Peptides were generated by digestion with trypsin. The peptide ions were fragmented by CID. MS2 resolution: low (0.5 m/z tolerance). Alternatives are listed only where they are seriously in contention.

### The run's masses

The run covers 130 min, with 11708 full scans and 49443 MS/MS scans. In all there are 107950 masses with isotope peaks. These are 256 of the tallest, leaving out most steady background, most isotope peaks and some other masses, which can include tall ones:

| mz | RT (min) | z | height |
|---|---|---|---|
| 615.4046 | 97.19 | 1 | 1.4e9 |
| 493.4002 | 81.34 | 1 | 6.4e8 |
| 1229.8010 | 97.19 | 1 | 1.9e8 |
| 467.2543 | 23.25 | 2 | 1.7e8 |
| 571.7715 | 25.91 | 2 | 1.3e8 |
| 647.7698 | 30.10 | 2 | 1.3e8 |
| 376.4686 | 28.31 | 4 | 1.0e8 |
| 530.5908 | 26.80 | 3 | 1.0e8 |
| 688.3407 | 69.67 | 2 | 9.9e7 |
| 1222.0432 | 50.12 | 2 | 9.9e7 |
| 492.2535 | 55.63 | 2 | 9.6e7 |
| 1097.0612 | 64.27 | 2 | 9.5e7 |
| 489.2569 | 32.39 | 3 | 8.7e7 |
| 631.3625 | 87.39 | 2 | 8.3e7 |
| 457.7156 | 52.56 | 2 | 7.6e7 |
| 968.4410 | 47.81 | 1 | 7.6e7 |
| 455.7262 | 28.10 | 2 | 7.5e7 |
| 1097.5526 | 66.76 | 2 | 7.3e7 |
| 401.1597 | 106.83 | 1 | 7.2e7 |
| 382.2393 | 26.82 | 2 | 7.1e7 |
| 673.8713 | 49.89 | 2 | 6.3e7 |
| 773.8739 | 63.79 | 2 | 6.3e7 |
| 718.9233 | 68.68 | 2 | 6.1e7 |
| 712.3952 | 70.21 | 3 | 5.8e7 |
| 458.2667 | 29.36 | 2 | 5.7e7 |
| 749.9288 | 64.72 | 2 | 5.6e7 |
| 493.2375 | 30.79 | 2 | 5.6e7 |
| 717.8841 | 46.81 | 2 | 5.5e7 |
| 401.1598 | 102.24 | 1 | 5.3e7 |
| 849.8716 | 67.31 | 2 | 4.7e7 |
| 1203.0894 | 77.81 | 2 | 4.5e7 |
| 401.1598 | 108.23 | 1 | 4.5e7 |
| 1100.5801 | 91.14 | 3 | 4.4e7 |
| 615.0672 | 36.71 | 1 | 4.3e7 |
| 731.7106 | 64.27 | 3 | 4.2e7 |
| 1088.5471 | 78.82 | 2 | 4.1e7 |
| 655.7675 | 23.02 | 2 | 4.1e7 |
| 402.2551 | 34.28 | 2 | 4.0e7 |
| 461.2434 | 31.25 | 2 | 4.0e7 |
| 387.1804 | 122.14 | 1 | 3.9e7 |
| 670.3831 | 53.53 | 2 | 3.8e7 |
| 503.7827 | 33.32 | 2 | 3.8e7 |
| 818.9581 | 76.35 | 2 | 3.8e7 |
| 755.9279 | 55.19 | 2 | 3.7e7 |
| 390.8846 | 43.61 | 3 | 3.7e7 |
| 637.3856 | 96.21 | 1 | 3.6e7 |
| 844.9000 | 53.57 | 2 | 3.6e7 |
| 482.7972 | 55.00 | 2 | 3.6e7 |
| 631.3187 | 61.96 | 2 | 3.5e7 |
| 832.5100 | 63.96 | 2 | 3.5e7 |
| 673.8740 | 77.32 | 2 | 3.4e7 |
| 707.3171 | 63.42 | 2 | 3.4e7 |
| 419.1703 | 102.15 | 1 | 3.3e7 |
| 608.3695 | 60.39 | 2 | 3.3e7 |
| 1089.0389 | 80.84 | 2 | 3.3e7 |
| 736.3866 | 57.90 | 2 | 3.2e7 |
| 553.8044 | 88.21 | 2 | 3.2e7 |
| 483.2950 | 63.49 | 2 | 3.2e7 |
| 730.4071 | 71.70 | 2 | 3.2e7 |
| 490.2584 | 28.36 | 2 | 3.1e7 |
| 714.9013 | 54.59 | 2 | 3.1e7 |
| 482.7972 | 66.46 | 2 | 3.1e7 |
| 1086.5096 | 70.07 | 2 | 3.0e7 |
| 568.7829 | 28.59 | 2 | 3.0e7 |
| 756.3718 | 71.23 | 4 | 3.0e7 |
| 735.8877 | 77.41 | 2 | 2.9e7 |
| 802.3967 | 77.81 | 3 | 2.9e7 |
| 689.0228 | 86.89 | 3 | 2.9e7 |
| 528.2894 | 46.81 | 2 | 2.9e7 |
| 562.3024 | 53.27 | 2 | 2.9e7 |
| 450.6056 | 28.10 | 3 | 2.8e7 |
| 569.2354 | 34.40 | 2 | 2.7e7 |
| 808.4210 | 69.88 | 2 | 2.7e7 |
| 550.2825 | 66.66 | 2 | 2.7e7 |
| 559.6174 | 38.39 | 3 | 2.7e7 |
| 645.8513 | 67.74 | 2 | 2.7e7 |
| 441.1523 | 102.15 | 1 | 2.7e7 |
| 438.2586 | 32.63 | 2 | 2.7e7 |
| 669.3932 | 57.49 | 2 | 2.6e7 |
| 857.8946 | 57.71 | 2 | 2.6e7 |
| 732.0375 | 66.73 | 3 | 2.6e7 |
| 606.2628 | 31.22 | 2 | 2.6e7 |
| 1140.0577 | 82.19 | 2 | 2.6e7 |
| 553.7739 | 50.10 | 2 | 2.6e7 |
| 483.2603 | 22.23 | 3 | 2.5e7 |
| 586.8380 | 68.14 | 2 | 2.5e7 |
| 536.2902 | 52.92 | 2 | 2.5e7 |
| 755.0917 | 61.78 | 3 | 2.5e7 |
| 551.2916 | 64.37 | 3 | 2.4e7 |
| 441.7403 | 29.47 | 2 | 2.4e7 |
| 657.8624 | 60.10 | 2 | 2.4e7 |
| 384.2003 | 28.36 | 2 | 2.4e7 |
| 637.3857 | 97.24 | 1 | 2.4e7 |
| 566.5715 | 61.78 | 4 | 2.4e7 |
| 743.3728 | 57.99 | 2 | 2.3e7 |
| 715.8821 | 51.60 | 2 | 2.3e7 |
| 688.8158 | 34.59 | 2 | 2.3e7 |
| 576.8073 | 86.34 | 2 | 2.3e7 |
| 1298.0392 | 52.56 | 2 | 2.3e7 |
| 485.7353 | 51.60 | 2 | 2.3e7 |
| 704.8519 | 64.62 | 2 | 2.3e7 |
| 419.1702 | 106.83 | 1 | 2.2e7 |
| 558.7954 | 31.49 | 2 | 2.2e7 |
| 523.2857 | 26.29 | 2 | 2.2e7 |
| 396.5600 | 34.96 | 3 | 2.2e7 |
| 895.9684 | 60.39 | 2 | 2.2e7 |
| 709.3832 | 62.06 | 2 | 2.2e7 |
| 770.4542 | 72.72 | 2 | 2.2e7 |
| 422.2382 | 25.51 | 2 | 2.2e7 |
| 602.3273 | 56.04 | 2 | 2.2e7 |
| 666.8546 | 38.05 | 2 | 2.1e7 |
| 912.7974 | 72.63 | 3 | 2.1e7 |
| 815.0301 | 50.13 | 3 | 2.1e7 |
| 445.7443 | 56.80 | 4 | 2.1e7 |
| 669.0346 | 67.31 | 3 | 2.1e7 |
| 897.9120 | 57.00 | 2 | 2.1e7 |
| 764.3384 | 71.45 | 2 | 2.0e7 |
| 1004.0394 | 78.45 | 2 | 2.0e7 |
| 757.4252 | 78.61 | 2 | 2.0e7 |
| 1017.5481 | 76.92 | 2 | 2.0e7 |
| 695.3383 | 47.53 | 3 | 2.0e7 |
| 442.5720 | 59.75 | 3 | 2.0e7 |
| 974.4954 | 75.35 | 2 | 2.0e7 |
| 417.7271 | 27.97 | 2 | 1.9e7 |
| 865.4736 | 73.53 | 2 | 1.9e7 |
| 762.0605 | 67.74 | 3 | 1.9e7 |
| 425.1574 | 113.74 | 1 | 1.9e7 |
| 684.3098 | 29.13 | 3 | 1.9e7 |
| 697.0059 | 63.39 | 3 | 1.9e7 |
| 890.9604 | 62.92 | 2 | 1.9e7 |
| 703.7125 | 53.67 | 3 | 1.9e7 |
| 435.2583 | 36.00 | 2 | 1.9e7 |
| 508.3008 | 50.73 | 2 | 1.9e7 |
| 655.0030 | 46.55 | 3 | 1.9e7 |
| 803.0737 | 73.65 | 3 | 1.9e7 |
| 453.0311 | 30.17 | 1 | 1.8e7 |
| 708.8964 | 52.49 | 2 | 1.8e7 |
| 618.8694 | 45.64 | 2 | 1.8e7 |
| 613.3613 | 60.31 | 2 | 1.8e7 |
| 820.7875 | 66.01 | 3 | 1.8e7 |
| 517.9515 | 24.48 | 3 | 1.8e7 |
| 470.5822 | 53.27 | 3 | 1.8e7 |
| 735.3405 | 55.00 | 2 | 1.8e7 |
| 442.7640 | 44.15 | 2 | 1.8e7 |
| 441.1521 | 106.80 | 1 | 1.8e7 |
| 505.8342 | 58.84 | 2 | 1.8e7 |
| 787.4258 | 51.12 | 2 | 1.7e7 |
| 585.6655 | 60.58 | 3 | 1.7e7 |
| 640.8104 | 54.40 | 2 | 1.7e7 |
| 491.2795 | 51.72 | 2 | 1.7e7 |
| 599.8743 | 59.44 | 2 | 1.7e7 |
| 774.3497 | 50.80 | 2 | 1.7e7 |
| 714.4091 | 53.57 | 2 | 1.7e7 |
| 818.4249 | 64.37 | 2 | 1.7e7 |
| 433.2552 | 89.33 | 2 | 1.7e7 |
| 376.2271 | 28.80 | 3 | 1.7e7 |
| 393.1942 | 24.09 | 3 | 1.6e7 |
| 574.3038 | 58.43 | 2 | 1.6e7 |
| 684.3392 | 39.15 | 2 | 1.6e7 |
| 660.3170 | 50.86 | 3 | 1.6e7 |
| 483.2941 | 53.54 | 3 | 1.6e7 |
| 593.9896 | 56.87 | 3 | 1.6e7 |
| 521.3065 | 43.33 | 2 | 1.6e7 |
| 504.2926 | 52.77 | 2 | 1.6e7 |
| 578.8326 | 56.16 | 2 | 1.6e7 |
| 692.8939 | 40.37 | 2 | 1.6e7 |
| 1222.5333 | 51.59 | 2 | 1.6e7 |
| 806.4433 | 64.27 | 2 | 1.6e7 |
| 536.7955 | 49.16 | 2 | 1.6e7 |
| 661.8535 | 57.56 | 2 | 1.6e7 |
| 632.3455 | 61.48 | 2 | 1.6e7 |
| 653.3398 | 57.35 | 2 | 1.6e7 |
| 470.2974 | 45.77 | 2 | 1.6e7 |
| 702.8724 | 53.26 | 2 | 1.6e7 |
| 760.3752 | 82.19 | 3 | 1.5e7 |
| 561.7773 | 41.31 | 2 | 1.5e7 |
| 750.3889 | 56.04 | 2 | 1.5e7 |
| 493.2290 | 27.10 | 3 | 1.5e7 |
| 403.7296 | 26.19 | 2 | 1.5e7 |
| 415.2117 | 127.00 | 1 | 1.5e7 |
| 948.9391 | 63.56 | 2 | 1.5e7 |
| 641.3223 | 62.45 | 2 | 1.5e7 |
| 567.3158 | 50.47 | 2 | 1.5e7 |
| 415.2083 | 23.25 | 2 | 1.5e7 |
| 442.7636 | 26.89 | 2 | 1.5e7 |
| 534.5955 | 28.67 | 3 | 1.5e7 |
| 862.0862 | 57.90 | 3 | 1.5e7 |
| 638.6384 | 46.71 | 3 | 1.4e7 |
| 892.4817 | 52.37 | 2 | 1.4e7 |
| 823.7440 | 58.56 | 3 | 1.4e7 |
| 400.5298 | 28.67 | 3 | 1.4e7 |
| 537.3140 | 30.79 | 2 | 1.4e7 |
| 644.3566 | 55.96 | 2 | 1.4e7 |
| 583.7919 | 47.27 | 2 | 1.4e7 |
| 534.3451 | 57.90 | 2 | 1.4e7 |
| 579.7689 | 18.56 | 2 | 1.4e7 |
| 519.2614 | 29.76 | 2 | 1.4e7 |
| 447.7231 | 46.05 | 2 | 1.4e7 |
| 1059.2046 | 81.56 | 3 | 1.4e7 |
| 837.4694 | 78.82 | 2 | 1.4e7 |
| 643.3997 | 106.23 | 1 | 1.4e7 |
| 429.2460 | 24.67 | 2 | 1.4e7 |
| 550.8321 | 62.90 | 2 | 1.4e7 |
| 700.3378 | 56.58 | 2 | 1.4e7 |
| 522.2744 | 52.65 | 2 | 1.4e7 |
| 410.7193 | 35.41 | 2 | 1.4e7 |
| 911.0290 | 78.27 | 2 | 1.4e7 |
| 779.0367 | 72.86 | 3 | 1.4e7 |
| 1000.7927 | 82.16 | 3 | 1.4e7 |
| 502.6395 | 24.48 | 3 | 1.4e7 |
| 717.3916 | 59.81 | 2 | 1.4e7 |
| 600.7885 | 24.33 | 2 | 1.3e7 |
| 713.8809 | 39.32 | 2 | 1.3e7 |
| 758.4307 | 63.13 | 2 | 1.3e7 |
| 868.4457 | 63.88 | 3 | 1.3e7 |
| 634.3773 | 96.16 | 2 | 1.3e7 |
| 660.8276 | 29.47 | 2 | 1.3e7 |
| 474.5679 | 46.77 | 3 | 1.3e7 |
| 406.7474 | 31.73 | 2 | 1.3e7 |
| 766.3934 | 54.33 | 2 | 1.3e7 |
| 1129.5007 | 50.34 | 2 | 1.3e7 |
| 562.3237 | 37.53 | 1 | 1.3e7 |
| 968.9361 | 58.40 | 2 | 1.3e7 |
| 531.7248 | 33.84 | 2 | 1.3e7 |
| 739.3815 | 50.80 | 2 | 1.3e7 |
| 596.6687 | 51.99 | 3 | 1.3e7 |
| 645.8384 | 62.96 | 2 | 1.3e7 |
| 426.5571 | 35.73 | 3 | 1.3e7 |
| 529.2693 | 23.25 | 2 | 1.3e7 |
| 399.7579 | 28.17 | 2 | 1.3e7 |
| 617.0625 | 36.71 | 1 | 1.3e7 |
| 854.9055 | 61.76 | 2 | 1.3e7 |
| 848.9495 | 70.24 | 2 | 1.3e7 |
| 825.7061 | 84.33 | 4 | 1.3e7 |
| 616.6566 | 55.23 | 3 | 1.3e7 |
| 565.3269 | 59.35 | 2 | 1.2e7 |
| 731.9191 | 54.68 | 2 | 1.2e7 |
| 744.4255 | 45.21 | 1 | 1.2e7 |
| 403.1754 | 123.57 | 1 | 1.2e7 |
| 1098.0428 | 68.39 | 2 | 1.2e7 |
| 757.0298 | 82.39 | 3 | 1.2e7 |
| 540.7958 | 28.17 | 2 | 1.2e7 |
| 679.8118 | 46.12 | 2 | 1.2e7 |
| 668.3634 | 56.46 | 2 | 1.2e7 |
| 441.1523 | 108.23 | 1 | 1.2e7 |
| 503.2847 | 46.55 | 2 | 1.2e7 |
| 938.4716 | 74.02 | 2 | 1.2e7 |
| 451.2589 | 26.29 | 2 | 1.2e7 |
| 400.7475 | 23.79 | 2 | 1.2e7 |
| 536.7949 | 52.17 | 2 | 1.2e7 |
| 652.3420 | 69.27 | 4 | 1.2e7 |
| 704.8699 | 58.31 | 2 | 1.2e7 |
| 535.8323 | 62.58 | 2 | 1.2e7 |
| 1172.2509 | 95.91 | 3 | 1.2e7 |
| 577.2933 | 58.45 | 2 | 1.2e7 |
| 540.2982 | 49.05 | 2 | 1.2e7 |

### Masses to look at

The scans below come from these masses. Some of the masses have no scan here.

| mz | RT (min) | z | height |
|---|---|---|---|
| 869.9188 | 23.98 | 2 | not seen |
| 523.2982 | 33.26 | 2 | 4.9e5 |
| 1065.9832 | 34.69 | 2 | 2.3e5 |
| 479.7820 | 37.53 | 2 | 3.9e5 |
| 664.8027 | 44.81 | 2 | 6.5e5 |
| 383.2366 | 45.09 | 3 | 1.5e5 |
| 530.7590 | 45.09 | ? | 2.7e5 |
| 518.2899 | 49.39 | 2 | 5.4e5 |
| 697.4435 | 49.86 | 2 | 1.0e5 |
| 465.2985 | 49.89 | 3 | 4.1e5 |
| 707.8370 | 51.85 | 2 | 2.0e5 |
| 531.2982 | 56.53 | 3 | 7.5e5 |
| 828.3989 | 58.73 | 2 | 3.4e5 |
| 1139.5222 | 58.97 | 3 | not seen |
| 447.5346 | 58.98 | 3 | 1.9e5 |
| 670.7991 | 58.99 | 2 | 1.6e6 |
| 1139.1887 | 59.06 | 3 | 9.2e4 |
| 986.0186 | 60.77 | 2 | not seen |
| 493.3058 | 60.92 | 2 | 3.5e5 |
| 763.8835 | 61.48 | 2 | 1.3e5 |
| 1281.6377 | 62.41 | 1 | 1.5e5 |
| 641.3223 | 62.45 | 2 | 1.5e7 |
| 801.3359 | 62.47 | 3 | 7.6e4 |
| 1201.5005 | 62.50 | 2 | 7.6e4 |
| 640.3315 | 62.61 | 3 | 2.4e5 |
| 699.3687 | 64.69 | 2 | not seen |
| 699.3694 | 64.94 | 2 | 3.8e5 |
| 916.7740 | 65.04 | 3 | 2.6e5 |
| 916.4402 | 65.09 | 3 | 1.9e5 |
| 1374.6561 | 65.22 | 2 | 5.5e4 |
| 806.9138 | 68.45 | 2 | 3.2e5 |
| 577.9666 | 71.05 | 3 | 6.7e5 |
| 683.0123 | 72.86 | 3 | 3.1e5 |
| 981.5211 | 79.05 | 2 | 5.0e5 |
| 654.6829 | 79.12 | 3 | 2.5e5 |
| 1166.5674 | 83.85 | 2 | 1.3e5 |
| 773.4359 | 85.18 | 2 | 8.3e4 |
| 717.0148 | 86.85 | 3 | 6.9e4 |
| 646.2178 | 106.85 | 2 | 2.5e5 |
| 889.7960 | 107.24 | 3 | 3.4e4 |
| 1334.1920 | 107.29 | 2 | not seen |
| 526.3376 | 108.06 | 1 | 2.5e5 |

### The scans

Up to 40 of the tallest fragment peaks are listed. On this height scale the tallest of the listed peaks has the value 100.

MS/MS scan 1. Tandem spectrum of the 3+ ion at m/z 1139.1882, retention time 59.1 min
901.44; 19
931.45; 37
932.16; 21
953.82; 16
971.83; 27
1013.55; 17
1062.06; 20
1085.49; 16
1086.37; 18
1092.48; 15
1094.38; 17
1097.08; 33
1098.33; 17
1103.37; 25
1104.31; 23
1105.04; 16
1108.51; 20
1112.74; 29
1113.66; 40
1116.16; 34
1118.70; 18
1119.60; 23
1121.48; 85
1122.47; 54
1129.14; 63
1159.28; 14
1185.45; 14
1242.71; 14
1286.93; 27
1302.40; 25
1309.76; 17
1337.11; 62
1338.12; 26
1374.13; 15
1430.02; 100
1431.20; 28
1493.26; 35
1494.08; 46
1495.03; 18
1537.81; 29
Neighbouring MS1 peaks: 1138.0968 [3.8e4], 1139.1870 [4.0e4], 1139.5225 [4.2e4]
Top candidate: DNLTLWTSDLPEDGGDEN[Deamidated]AKTEESKPAAPEGQ [65%]; DNLTLWTSDLPEDGGDENAKTEESKPAAPEGQ[Deamidated] [10%]; something else [25%]
The site of the modification is ambiguous.
Peak labels (best match):
y17^2 901.44
b8 931.45
y10 1013.55
y22^2 1129.14
y23^2 1185.45
y25^2 1286.93
y26^2 1337.11
b25^2 1374.13
y27^2 1430.02
b28^2 1494.08

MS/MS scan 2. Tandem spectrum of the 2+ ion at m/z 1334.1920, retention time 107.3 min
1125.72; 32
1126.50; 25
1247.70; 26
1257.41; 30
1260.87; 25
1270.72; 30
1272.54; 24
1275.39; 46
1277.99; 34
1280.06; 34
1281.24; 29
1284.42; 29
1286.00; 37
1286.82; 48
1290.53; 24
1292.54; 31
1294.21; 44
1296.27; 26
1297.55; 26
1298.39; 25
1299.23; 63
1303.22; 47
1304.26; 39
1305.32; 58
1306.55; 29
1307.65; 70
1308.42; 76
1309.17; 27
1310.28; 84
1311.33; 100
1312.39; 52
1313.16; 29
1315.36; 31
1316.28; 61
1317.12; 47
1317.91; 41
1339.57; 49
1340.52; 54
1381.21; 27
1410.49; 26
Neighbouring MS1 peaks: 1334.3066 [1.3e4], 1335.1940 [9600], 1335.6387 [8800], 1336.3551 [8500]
Top candidate: no peptide assigned

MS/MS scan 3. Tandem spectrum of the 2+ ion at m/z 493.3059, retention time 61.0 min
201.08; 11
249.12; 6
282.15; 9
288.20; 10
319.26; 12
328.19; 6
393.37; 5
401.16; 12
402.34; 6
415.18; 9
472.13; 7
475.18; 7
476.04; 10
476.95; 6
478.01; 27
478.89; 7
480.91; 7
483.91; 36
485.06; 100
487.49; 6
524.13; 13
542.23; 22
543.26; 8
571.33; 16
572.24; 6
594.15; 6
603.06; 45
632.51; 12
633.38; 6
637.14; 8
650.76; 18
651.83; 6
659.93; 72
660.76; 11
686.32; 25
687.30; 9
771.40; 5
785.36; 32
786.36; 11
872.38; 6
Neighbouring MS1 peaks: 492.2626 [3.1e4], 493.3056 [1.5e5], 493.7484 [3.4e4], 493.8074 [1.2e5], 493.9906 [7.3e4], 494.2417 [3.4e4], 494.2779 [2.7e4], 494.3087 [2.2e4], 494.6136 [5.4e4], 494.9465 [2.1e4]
Top candidate: LSVDGLLLR [99%]
Peak labels:
b2 201.08
b3-H2O 282.15
y2 288.20
y7^2 393.37
y3 401.16
b4 415.18
b5 472.13
precursor-H2O^2 483.91
precursor-NH3^2 485.06
y5 571.33
y5+i 572.24
y6 686.32
y6+i 687.30
y7 785.36
y7+i 786.36
y8 872.38

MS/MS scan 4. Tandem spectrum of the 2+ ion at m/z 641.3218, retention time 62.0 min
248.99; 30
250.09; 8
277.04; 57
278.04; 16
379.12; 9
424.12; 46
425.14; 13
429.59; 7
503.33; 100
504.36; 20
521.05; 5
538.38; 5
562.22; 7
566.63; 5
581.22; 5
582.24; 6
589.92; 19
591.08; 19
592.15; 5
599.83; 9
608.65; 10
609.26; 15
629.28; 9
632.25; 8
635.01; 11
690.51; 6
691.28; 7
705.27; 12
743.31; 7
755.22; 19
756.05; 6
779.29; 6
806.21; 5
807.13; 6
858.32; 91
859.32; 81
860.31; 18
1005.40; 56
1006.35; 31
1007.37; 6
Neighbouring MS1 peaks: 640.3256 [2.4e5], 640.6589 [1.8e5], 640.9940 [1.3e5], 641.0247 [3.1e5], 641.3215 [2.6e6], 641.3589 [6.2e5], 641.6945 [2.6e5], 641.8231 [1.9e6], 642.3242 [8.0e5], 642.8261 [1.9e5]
Top candidate: FEFPAVDTLDK [99%]
Peak labels:
a2 248.99
b2 277.04
b3 424.12
b3+i 425.14
y8^2 429.59
y9^2 503.33
b4 521.05
y5 591.08
b5 592.15
precursor-H2O^2 632.25
b6 691.28
y7-H2O 743.31
b7 806.21
y8 858.32
y9 1005.40
y9+i 1006.35

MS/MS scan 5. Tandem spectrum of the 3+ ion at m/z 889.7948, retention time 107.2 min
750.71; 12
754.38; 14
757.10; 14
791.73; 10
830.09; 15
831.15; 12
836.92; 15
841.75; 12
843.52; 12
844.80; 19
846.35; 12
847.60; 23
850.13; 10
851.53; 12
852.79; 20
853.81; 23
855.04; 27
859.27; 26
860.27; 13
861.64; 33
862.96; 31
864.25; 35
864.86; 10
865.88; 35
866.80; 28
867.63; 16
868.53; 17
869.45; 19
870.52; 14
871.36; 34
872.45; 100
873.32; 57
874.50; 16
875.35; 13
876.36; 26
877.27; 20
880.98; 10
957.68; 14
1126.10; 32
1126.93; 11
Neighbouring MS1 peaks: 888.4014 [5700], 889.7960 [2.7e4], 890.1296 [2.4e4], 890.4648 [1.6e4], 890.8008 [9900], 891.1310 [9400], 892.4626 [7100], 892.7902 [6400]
Top candidate: no confident match

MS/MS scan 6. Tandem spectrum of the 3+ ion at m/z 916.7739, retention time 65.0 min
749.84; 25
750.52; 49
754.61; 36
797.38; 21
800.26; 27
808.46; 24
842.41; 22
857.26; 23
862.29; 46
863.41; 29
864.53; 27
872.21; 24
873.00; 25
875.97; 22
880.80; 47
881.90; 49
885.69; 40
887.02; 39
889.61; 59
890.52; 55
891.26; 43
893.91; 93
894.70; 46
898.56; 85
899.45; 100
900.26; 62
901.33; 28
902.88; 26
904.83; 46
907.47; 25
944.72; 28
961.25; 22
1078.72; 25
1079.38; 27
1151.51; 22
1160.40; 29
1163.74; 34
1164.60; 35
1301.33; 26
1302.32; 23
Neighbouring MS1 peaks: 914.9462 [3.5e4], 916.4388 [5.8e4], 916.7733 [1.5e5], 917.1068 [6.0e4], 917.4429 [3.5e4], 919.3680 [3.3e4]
Top candidate: LTTIQVDAAQNMAEDNAVEETVEGAK selected as M+1 [60%]; something else [40%]
Peak labels:
b8 842.41
y8 862.29
y8+i 863.41
b17^2 893.91
y9 961.25
y22^2 1160.40
b22-H2O^2 1163.74
b25^2 1301.33

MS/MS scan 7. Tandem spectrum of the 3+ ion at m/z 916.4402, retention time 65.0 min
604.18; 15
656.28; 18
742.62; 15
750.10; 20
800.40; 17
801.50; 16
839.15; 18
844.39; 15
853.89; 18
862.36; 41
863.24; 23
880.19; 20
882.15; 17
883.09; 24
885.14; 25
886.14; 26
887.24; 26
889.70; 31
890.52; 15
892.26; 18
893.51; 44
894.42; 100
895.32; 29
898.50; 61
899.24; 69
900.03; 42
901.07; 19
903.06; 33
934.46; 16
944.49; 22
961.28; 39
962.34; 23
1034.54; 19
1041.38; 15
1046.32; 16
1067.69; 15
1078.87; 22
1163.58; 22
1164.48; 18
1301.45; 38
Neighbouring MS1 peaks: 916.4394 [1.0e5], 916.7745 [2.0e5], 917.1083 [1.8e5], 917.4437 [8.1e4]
Top candidate: LTTIQVDAAQNMAEDNAVEETVEGAK [60%]; something else [40%]
Peak labels:
y6 604.18
b6 656.28
y8-H2O 844.39
y16^2 853.89
y8 862.36
y8+i 863.24
b18-H2O^2 934.46
y18-H2O^2 or y9-NH3 944.49
y9 961.28
y9+i 962.34
b10 1041.38
y20^2 1046.32
b22-H2O^2 1163.58
b25^2 1301.45

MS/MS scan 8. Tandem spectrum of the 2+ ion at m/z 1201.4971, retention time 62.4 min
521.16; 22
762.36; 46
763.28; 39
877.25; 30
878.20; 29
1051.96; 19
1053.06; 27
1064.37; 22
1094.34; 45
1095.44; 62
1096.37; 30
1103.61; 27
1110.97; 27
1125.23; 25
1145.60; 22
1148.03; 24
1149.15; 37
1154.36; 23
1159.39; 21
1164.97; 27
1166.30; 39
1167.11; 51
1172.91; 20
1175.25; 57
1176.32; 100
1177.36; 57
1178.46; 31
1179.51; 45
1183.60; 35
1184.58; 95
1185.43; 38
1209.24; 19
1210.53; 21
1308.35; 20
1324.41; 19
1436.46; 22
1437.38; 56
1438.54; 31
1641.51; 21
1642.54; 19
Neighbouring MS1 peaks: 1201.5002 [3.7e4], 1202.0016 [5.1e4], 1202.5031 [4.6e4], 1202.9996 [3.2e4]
Top candidate: EGIC[Carbamidomethyl]GSC[Carbamidomethyl]AMNIDGC[Carbamidomethyl]N[Deamidated]GLAC[Carbamidomethyl]LTK [85%]; something else [15%]
Peak labels:
y4 521.16
y7 762.36
y8 877.25
y19^2 1051.96
y10 1094.34
b11-H2O 1175.25
y11 1209.24
b12 1308.35
y13 1436.46

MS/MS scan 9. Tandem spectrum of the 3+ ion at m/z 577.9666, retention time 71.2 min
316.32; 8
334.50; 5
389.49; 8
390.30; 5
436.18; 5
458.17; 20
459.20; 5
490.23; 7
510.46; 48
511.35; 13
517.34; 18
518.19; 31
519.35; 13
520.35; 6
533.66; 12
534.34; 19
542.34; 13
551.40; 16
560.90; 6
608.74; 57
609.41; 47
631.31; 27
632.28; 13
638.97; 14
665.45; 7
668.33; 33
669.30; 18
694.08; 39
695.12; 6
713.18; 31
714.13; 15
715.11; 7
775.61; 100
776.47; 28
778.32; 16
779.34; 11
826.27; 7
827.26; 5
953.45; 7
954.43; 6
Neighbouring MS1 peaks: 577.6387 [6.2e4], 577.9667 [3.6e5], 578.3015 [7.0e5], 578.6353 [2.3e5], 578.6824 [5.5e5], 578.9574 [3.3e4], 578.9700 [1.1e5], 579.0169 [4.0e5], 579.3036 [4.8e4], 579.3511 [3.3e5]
Top candidate: [Gln->pyro-Glu]-QFHSDDIKFPLVFR [99%]
Peak labels:
y5^2 316.32
y8^2 510.46
y4-NH3 517.34
y4 534.34
b9-H2O^2 542.34
b9^2 551.40
y5 631.31
y5+i 632.28
b6 713.18
b6+i 714.13
y6 778.32
b7 826.27

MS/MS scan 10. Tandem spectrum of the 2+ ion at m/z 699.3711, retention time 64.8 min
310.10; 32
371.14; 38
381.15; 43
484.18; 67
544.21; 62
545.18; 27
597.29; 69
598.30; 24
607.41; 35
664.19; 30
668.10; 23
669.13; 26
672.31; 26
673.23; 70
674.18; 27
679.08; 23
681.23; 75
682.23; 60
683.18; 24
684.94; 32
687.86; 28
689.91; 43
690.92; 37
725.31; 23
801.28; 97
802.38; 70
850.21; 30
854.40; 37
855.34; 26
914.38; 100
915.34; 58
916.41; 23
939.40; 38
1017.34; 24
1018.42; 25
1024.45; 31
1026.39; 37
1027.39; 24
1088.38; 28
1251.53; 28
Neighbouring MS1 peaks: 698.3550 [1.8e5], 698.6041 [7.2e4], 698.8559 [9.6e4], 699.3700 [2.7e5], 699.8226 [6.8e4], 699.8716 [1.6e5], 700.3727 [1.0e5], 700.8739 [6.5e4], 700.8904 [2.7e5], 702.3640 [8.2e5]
Top candidate: ALDALLQEYAYK [99%]
Peak labels:
y2 310.10
b4 371.14
y3 381.15
b5 484.18
y4 544.21
y4+i 545.18
b6 597.29
b6+i 598.30
y10^2 607.41
y5 673.23
y5+i 674.18
b7 725.31
y6 801.28
b8 854.40
b8+i 855.34
y7 914.38
y7+i 915.34
b9 1017.34
b10 1088.38
b11 1251.53

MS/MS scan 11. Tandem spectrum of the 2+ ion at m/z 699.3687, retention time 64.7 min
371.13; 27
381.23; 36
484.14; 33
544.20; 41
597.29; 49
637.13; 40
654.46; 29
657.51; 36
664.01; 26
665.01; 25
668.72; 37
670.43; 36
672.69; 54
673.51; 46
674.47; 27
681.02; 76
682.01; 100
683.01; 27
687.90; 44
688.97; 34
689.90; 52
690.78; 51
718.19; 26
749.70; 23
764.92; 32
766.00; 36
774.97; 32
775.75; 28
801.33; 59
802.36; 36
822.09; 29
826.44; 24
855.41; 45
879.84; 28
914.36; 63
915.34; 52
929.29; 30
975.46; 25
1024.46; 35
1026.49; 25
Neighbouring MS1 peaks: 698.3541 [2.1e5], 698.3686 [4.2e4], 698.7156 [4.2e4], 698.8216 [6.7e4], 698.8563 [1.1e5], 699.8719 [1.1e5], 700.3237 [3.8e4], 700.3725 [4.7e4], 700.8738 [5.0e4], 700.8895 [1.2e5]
The same precursor as scan 10 and at about the same time. Shared peaks include scan 10's b4, b5, b6, y3, y4, y6 and y7.
Top candidate: ALDALLQEYAYK [99%]
Peak labels:
b4 371.13
y3 381.23
b5 484.14
y4 544.20
b6 597.29
y11^2 664.01
y6 801.33
y6+i 802.36
a8 826.44
y7 914.36

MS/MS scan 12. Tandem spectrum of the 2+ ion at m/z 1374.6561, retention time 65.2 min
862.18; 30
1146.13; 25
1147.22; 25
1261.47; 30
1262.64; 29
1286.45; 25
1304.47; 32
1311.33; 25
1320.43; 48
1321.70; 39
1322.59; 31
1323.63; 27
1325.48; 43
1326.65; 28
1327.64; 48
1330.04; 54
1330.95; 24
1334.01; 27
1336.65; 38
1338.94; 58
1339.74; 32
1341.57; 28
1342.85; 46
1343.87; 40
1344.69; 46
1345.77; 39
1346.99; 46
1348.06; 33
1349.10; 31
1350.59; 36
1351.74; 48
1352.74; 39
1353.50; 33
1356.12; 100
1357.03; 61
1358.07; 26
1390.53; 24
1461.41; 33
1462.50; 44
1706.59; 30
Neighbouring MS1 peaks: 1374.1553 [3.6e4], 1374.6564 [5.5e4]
Top candidate: LTTIQVDAAQNMAEDNAVEETVEGAK selected as M+1 [60%]; something else [40%]
Peak labels:
y8 862.18
y12 1261.47
y12+i 1262.64
b12 1286.45
y13 1390.53
y14 1461.41
y16 1706.59

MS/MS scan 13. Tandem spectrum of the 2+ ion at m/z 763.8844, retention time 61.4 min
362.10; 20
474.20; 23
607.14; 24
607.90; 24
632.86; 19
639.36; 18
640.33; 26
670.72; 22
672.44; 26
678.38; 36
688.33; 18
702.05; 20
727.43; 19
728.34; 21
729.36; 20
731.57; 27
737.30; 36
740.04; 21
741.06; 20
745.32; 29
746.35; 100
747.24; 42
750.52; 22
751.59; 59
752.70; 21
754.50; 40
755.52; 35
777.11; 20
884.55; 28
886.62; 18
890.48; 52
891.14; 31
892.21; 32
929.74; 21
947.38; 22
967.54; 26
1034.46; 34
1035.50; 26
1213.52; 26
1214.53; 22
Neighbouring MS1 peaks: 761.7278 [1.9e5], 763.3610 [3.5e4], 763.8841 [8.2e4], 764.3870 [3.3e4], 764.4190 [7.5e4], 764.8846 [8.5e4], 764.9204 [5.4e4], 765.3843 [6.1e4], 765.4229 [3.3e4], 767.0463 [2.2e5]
Top candidate: TFLMSDC[Carbamidomethyl]VVVEVK [99%]
Peak labels:
b3 362.10
y4 474.20
y6 672.44
precursor-H2O^2 754.50
y8 947.38
y9 1034.46

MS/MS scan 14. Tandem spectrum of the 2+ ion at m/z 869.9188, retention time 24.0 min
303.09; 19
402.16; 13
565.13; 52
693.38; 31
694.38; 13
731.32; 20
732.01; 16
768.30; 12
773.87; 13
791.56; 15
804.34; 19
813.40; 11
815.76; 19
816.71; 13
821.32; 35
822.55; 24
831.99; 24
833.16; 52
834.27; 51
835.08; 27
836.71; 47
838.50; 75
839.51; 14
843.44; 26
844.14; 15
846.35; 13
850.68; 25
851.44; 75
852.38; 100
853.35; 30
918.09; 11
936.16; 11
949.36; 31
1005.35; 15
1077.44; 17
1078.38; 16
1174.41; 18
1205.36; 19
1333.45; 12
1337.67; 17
Top candidate: NYQQQQQQQYVQR [99%]
Peak labels:
y2 303.09
y3 402.16
y4 565.13
y5 693.38
y5+i 694.38
y11^2 731.32
y6-NH3 804.34
y6 821.32
y7 949.36
y8 1077.44
b9 1174.41
y9 1205.36
y10 1333.45

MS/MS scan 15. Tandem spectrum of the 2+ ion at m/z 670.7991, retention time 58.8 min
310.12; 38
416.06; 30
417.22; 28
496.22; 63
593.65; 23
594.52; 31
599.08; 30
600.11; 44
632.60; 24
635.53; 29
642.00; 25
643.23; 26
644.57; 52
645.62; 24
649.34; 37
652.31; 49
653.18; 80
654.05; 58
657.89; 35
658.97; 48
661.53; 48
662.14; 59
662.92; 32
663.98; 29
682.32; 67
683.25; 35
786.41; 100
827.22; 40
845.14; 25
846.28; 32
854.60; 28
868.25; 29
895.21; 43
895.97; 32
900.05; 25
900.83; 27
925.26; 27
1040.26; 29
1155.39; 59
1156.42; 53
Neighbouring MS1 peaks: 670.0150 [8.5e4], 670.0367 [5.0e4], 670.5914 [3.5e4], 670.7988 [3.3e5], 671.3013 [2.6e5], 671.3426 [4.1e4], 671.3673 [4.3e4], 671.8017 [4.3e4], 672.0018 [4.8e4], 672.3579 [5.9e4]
Top candidate: NADDGWWSVYK [99%]
Peak labels:
y2 310.12
b4 416.06
y4 496.22
precursor-H2O^2 661.53
y5 682.32
y5+i 683.25
b7-H2O 827.22
b7 845.14
y6 868.25
y7 925.26
y8 1040.26
y9 1155.39
y9+i 1156.42

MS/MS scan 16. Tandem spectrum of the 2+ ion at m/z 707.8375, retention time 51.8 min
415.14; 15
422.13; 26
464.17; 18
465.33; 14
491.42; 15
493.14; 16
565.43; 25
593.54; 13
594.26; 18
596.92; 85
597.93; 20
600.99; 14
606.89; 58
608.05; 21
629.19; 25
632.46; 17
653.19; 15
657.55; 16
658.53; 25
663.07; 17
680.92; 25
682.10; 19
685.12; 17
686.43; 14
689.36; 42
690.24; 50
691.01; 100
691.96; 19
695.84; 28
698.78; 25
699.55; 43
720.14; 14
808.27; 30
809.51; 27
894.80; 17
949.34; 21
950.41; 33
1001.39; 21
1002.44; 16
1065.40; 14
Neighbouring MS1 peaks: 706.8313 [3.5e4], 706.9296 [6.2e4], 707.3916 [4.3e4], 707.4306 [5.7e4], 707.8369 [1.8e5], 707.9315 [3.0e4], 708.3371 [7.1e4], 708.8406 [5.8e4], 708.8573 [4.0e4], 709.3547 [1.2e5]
Top candidate: AMFEQVDTAFQK [90%]
Peak labels:
y3 422.13
y4 493.14
y5 594.26
y10^2 606.89
precursor-H2O^2 698.78
precursor-NH3^2 699.55
y7 808.27
y9 1065.40

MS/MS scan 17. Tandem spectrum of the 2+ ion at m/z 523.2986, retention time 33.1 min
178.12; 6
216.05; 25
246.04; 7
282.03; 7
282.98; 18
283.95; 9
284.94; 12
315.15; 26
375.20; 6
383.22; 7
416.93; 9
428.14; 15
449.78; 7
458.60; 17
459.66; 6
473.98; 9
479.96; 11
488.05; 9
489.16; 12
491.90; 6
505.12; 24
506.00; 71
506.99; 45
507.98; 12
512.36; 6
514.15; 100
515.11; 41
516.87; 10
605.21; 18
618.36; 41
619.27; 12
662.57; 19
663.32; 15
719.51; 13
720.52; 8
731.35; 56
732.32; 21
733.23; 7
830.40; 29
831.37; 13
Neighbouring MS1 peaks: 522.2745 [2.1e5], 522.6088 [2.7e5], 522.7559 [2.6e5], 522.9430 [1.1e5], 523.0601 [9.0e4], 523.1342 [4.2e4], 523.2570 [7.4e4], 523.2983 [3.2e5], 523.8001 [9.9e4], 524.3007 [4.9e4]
Top candidate: TNVLETQIK [75%]; something else [25%]
Peak labels:
b2 216.05
b3 315.15
b4 428.14
y4 489.16
precursor-H2O^2 514.15
y5 618.36
y5+i 619.27
y6 731.35
y6+i 732.32
y7 830.40
y7+i 831.37

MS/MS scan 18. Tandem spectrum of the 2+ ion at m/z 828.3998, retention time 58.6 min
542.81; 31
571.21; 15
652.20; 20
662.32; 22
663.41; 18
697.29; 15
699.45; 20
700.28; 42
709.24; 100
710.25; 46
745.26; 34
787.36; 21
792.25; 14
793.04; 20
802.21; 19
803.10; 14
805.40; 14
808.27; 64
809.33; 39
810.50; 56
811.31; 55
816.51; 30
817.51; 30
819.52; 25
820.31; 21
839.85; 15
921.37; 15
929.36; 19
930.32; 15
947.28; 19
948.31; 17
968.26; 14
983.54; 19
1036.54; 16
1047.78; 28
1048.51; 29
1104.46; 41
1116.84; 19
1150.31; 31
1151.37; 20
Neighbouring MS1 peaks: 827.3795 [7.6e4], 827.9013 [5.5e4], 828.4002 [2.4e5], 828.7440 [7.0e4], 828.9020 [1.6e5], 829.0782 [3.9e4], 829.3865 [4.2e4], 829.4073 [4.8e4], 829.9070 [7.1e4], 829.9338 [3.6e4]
Top candidate: FDATANDIVGGSFDVK [99%]
Peak labels:
y6 652.20
y14^2 697.29
y7 709.24
y7+i 710.25
y8 808.27
y8+i 809.33
precursor-H2O^2 819.52
y9 921.37
b9-H2O 929.36
b9 947.28
y10 1036.54
y11 1150.31
y11+i 1151.37

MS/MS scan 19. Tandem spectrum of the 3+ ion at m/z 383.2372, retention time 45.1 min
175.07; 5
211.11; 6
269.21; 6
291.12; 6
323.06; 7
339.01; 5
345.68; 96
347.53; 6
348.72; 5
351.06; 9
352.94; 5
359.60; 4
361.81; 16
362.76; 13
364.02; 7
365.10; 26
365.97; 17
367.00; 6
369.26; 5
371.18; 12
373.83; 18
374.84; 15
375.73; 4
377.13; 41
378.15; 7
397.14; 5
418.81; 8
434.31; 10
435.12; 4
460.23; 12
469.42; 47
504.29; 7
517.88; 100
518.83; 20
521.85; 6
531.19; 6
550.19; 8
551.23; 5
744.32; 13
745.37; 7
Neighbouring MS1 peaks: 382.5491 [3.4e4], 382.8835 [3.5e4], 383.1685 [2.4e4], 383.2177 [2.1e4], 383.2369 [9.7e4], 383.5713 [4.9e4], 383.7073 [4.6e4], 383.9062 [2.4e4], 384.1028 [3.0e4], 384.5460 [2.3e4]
Top candidate: IPTLAIHLNR [99%]
Peak labels:
y1 175.07
b2 211.11
y9^3 345.68
b7^2 373.83
precursor-H2O^3 377.13
y7^2 418.81
y8-H2O^2 460.23
y8^2 469.42
y9^2 517.88

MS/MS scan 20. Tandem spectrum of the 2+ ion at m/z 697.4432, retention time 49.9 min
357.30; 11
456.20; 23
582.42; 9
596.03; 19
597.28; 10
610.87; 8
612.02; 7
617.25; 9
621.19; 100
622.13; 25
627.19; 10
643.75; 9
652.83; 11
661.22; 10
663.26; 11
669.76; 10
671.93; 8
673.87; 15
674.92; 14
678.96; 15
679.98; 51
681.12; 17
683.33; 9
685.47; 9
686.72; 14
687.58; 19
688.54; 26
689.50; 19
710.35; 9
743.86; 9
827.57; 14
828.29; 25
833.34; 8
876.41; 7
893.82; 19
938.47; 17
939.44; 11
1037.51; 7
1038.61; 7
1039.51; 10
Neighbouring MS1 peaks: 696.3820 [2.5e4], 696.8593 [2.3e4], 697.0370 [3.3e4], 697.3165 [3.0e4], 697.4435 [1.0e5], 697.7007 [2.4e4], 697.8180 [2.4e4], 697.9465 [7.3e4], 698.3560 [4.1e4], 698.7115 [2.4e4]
Top candidate: KLIAGQVLDVPLK [90%]
Peak labels:
y3 357.30
y4 456.20
precursor-H2O^2 688.54
b7 710.35
b9 938.47
b9+i 939.44
b10 1037.51
y10 1039.51

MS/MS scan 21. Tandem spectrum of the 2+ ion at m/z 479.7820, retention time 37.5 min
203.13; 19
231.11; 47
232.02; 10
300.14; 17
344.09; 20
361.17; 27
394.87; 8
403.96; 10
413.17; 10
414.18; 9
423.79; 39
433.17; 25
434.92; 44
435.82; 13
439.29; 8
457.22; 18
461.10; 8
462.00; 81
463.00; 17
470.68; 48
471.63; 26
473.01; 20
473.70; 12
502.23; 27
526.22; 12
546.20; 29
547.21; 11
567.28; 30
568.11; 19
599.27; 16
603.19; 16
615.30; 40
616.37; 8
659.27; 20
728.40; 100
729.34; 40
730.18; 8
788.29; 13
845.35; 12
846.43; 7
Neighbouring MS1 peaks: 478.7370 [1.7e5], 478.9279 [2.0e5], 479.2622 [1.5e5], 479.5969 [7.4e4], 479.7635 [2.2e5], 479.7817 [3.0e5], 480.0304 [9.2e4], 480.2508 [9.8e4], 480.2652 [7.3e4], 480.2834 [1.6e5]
Top candidate: TELLNQLK [55%]; something else [45%]
Peak labels:
a2 203.13
b2 231.11
b3 344.09
b4-H2O 439.29
b4 457.22
precursor-H2O^2 470.68
y4 502.23
y5 615.30
y5+i 616.37
y6 728.40
y6+i 729.34

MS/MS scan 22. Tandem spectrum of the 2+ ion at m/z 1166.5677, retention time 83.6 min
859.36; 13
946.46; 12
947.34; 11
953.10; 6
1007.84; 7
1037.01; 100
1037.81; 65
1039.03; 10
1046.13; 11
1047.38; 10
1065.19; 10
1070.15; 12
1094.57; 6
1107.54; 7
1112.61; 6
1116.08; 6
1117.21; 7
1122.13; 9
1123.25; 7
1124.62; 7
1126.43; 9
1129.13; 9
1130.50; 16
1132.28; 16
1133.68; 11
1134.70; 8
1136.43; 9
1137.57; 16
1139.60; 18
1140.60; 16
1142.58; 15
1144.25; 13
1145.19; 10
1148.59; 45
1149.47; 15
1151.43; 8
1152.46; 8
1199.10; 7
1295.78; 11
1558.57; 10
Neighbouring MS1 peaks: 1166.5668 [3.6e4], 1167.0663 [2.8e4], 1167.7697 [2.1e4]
Top candidate: unassigned

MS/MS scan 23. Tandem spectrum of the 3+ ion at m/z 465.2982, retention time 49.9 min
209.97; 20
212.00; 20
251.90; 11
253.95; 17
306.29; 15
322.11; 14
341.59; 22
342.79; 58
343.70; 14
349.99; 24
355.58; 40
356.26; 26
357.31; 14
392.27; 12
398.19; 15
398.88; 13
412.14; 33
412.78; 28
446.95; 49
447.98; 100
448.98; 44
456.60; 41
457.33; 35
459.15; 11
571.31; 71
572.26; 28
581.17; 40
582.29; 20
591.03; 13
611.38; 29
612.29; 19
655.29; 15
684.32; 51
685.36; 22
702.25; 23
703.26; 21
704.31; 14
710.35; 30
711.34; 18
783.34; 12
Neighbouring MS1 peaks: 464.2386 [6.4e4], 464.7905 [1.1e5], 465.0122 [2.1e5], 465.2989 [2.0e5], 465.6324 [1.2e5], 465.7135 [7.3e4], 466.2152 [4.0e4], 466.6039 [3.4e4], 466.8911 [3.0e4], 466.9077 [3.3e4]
Top candidate: KLIAGQVLDVPLK [99%]
Peak labels:
b6^2 306.29
y6^2 342.79
b7^2 355.58
y7^2 392.27
b8^2 412.14
y8^2 456.60
y5 571.31
y5+i 572.26
b6 611.38
y6 684.32
y6+i 685.36
b7 710.35
b7+i 711.34
y7 783.34

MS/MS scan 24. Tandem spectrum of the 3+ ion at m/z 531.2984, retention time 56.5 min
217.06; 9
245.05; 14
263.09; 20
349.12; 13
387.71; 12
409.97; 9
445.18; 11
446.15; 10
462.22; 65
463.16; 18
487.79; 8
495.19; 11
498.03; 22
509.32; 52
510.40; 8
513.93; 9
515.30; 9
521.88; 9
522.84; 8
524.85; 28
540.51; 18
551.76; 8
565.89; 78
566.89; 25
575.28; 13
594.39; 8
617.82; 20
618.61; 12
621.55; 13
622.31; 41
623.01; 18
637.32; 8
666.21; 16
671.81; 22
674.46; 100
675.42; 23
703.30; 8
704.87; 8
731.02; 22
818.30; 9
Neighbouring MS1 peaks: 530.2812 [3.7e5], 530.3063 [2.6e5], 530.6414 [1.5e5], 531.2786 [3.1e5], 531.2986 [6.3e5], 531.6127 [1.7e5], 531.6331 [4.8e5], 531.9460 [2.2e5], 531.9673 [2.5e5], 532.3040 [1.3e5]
Top candidate: FTNKDVIAQIISSR [99%]
Peak labels:
y2-NH3 245.05
y3 349.12
y7^2 387.71
b7^2 409.97
b8^2 or y4-NH3 445.18
y4 462.22
y4+i 463.16
b9^2 509.32
y10^2 551.76
b10^2 565.89
y5 575.28
b11^2 622.31
b12^2 666.21
y6 703.30
b7 818.30

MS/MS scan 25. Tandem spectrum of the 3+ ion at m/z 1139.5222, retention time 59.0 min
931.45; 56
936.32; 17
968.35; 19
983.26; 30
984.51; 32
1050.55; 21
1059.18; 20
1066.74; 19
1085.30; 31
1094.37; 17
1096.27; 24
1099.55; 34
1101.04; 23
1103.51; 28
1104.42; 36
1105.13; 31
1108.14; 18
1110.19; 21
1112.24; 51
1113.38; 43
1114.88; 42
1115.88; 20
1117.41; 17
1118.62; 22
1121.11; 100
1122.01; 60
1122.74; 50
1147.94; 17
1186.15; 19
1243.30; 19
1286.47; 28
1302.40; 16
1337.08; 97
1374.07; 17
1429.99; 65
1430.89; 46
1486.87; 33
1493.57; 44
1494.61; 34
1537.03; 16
Top candidate: DNLTLWTSDLPEDGGDEN[Deamidated]AKTEESKPAAPEGQ selected as M+1 [25%]; DNLTLWTSDLPEDGGDENAKTEESKPAAPEGQ selected as M+2 [5%]; something else [70%]
A deamidated peptide is hard to tell from a heavier isotope of the unmodified one.
Peak labels (best match):
b8 931.45
y31^3 1101.04
y24^2 1243.30
y25^2 1286.47
y26^2 1337.08
b25^2 1374.07
y27^2 1429.99
y28^2 1486.87
b28^2 1493.57
y29^2 1537.03

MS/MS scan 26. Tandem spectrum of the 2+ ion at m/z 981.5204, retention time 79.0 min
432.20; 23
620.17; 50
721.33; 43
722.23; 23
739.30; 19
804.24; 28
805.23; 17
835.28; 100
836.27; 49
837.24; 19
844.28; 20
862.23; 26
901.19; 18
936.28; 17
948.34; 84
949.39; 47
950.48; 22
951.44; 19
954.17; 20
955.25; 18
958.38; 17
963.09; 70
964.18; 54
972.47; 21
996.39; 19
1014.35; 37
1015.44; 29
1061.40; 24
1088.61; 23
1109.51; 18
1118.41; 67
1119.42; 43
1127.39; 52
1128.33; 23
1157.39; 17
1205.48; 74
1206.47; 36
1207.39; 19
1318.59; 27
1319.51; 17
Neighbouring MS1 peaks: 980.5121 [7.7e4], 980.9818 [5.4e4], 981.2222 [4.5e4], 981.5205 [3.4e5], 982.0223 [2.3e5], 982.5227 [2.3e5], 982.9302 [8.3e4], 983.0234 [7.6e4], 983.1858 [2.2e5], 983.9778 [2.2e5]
Top candidate: SQSVEIISGLLNTGMSVAR [99%]
Peak labels:
y4 432.20
y6 620.17
y7 721.33
y7+i 722.23
b7-H2O 739.30
y8 835.28
y8+i 836.27
b8 844.28
b9 901.19
y9 948.34
y9+i 949.39
precursor-H2O^2 972.47
b10-H2O 996.39
b10 1014.35
b10+i 1015.44
y10 1061.40
b11-H2O 1109.51
y11 1118.41
y11+i 1119.42
b11 1127.39
b11+i 1128.33
y12 1205.48
y12+i 1206.47
y13 1318.59
y13+i 1319.51

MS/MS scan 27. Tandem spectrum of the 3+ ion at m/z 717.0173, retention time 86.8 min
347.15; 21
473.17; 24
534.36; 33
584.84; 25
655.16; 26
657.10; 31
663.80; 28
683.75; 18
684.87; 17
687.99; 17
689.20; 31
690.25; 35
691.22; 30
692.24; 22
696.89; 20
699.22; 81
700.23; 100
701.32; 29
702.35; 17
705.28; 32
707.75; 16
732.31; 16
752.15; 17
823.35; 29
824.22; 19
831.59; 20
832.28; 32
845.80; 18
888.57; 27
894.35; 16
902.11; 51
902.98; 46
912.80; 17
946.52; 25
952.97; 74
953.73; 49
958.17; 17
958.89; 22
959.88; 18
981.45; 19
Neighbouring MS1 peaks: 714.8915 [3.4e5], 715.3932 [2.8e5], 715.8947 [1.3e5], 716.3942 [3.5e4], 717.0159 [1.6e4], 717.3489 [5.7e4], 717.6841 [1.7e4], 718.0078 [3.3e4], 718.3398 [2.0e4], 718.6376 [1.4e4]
Top candidate: unassigned

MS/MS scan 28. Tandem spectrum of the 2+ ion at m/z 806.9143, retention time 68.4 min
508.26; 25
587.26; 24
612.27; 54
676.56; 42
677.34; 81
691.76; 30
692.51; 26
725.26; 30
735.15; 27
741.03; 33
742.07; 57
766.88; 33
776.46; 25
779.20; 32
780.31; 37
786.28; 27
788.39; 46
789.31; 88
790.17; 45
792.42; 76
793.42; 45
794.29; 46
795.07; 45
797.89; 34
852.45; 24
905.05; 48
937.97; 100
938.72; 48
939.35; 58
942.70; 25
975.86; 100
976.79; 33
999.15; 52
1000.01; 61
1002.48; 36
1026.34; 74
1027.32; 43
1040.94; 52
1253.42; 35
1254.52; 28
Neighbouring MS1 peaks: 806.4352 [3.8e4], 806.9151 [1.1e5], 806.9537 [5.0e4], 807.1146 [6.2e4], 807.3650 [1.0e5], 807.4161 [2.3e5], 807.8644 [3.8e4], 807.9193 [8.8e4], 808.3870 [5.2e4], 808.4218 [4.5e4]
Top candidate: LFVGGLSFGTDDGSLK [90%]
Peak labels:
b6 587.26
y7 735.15
y8 792.42
y8+i 793.42
precursor-H2O^2 797.89
y9 939.35
y10 1026.34
y10+i 1027.32
y13 1253.42
y13+i 1254.52

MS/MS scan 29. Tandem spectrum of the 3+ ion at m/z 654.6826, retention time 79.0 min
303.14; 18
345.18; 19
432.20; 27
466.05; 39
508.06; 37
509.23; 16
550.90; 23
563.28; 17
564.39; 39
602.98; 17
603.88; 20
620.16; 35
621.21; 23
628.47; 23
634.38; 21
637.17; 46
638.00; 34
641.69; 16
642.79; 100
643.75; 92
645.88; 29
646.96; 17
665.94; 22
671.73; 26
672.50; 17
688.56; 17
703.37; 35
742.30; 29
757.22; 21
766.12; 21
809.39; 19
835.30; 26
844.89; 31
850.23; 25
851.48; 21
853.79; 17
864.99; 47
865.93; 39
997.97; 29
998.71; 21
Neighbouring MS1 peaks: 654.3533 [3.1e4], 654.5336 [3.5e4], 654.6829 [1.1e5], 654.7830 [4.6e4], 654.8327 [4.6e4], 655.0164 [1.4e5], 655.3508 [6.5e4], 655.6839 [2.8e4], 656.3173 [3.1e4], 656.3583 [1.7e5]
Same neutral mass as scan 26, in a different charge state and at about the same time. Recurring here: that scan's y4, y6 and y8.
Top candidate: SQSVEIISGLLNTGMSVAR [90%]
Peak labels:
b3 303.14
y3 345.18
y4 432.20
b10^2 508.06
y11-H2O^2 550.90
y5 563.28
b11^2 564.39
y6 620.16
b13^2 671.73
b15^2 766.12
b16^2 809.39
y8 835.30

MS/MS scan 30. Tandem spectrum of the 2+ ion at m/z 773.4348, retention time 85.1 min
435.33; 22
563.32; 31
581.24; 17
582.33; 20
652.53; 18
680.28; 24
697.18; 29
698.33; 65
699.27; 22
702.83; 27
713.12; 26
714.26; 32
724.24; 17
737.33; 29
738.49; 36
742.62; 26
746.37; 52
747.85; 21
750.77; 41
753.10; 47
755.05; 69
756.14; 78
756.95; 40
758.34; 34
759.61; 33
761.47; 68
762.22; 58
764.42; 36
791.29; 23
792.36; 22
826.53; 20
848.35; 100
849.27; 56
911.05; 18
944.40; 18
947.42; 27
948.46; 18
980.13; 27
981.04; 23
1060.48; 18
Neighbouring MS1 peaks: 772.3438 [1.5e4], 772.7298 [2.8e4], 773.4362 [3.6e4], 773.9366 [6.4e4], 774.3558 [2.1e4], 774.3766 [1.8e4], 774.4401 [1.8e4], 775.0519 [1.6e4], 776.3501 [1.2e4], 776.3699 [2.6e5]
Top candidate: ASLDVLVGDLQFLR [90%]
Peak labels:
y4 563.32
b6-H2O 581.24
b7-H2O 680.28
b7 698.33
b7+i 699.27
b8-H2O 737.33
precursor-H2O^2 764.42
y6 791.29
y7 848.35
y7+i 849.27
y8 947.42
y8+i 948.46
y9 1060.48

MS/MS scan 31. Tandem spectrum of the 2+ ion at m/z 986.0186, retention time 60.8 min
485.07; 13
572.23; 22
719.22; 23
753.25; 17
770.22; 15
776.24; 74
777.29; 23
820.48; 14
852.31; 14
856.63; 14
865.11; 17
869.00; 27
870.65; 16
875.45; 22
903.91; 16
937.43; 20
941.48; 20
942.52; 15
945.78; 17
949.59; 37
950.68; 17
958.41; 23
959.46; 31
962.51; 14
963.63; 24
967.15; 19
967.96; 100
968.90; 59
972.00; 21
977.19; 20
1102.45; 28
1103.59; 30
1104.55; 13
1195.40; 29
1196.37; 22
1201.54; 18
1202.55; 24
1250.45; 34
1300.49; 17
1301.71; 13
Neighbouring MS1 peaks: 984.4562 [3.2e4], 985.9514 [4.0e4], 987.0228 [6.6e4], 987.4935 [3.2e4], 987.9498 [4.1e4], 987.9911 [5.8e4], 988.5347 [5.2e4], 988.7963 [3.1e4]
Top candidate: AAVEGNEVVLNVGFSNPVR [99%]
Peak labels:
y4 485.07
y5 572.23
y6 719.22
b8-NH3 753.25
b8 770.22
y7 776.24
y7+i 777.29
b9-NH3 852.31
y8 875.45
y10 1102.45
b12 1195.40
b12+i 1196.37
y11 1201.54
y12 1300.49

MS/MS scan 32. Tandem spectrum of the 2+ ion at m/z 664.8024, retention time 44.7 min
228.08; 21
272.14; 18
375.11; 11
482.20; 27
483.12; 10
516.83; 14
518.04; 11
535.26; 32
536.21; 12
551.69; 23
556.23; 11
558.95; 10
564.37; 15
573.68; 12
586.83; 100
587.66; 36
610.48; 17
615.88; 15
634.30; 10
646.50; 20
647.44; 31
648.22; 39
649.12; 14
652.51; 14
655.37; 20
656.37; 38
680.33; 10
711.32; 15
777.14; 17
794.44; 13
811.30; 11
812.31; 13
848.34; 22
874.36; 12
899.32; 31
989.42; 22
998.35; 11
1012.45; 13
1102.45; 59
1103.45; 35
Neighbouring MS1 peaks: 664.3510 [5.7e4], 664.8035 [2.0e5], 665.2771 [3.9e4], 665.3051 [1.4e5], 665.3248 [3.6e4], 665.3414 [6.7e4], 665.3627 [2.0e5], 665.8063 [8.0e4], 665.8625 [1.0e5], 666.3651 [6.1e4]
Top candidate: GVC[Carbamidomethyl]SNYLC[Carbamidomethyl]DLK [99%]
Peak labels:
y3 375.11
y4 535.26
y4+i 536.21
y9^2 586.83
y5 648.22
y5+i 649.12
b7 794.44
y6 811.30
y8 1012.45

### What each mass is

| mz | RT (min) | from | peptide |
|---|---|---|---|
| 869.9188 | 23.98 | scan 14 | NYQQQQQQQYVQR |
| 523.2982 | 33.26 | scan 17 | TNVLETQIK (uncertain) |
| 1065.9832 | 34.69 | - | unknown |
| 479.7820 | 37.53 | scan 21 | TELLNQLK (uncertain) |
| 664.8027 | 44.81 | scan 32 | GVC[Carbamidomethyl]SNYLC[Carbamidomethyl]DLK |
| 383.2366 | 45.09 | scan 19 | IPTLAIHLNR |
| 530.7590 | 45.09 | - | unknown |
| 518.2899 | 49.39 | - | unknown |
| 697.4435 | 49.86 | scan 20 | KLIAGQVLDVPLK |
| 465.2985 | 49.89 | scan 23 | KLIAGQVLDVPLK |
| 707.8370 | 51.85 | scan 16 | AMFEQVDTAFQK |
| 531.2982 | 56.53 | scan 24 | FTNKDVIAQIISSR |
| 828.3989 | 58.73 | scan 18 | FDATANDIVGGSFDVK |
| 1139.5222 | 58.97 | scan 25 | DNLTLWTSDLPEDGGDEN[Deamidated]AKTEESKPAAPEGQ selected as M+1 (only a guess) |
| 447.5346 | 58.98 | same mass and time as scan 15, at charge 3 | NADDGWWSVYK |
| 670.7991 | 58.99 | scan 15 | NADDGWWSVYK |
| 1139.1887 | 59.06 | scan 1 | DNLTLWTSDLPEDGGDEN[Deamidated]AKTEESKPAAPEGQ (uncertain) |
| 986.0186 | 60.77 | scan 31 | AAVEGNEVVLNVGFSNPVR |
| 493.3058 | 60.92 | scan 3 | LSVDGLLLR |
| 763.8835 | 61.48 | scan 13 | TFLMSDC[Carbamidomethyl]VVVEVK |
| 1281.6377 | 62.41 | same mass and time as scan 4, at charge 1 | FEFPAVDTLDK |
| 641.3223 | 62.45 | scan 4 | FEFPAVDTLDK |
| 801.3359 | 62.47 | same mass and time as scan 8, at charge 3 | EGIC[Carbamidomethyl]GSC[Carbamidomethyl]AMNIDGC[Carbamidomethyl]N[Deamidated]GLAC[Carbamidomethyl]LTK |
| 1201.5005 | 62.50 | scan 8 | EGIC[Carbamidomethyl]GSC[Carbamidomethyl]AMNIDGC[Carbamidomethyl]N[Deamidated]GLAC[Carbamidomethyl]LTK |
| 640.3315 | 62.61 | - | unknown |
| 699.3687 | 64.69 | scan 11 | ALDALLQEYAYK |
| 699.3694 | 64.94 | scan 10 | ALDALLQEYAYK |
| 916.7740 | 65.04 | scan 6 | LTTIQVDAAQNMAEDNAVEETVEGAK selected as M+1 (uncertain) |
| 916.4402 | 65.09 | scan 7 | LTTIQVDAAQNMAEDNAVEETVEGAK (uncertain) |
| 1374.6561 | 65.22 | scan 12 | LTTIQVDAAQNMAEDNAVEETVEGAK selected as M+1 (uncertain) |
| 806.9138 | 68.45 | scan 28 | LFVGGLSFGTDDGSLK |
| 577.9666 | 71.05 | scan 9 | [Gln->pyro-Glu]-QFHSDDIKFPLVFR |
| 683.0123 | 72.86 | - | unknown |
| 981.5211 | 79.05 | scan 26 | SQSVEIISGLLNTGMSVAR |
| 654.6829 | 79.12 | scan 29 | SQSVEIISGLLNTGMSVAR |
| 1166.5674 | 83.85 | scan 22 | unknown |
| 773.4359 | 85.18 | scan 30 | ASLDVLVGDLQFLR |
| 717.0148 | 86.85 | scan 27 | unknown |
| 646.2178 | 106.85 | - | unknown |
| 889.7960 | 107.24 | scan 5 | unknown |
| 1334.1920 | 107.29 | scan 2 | unknown |
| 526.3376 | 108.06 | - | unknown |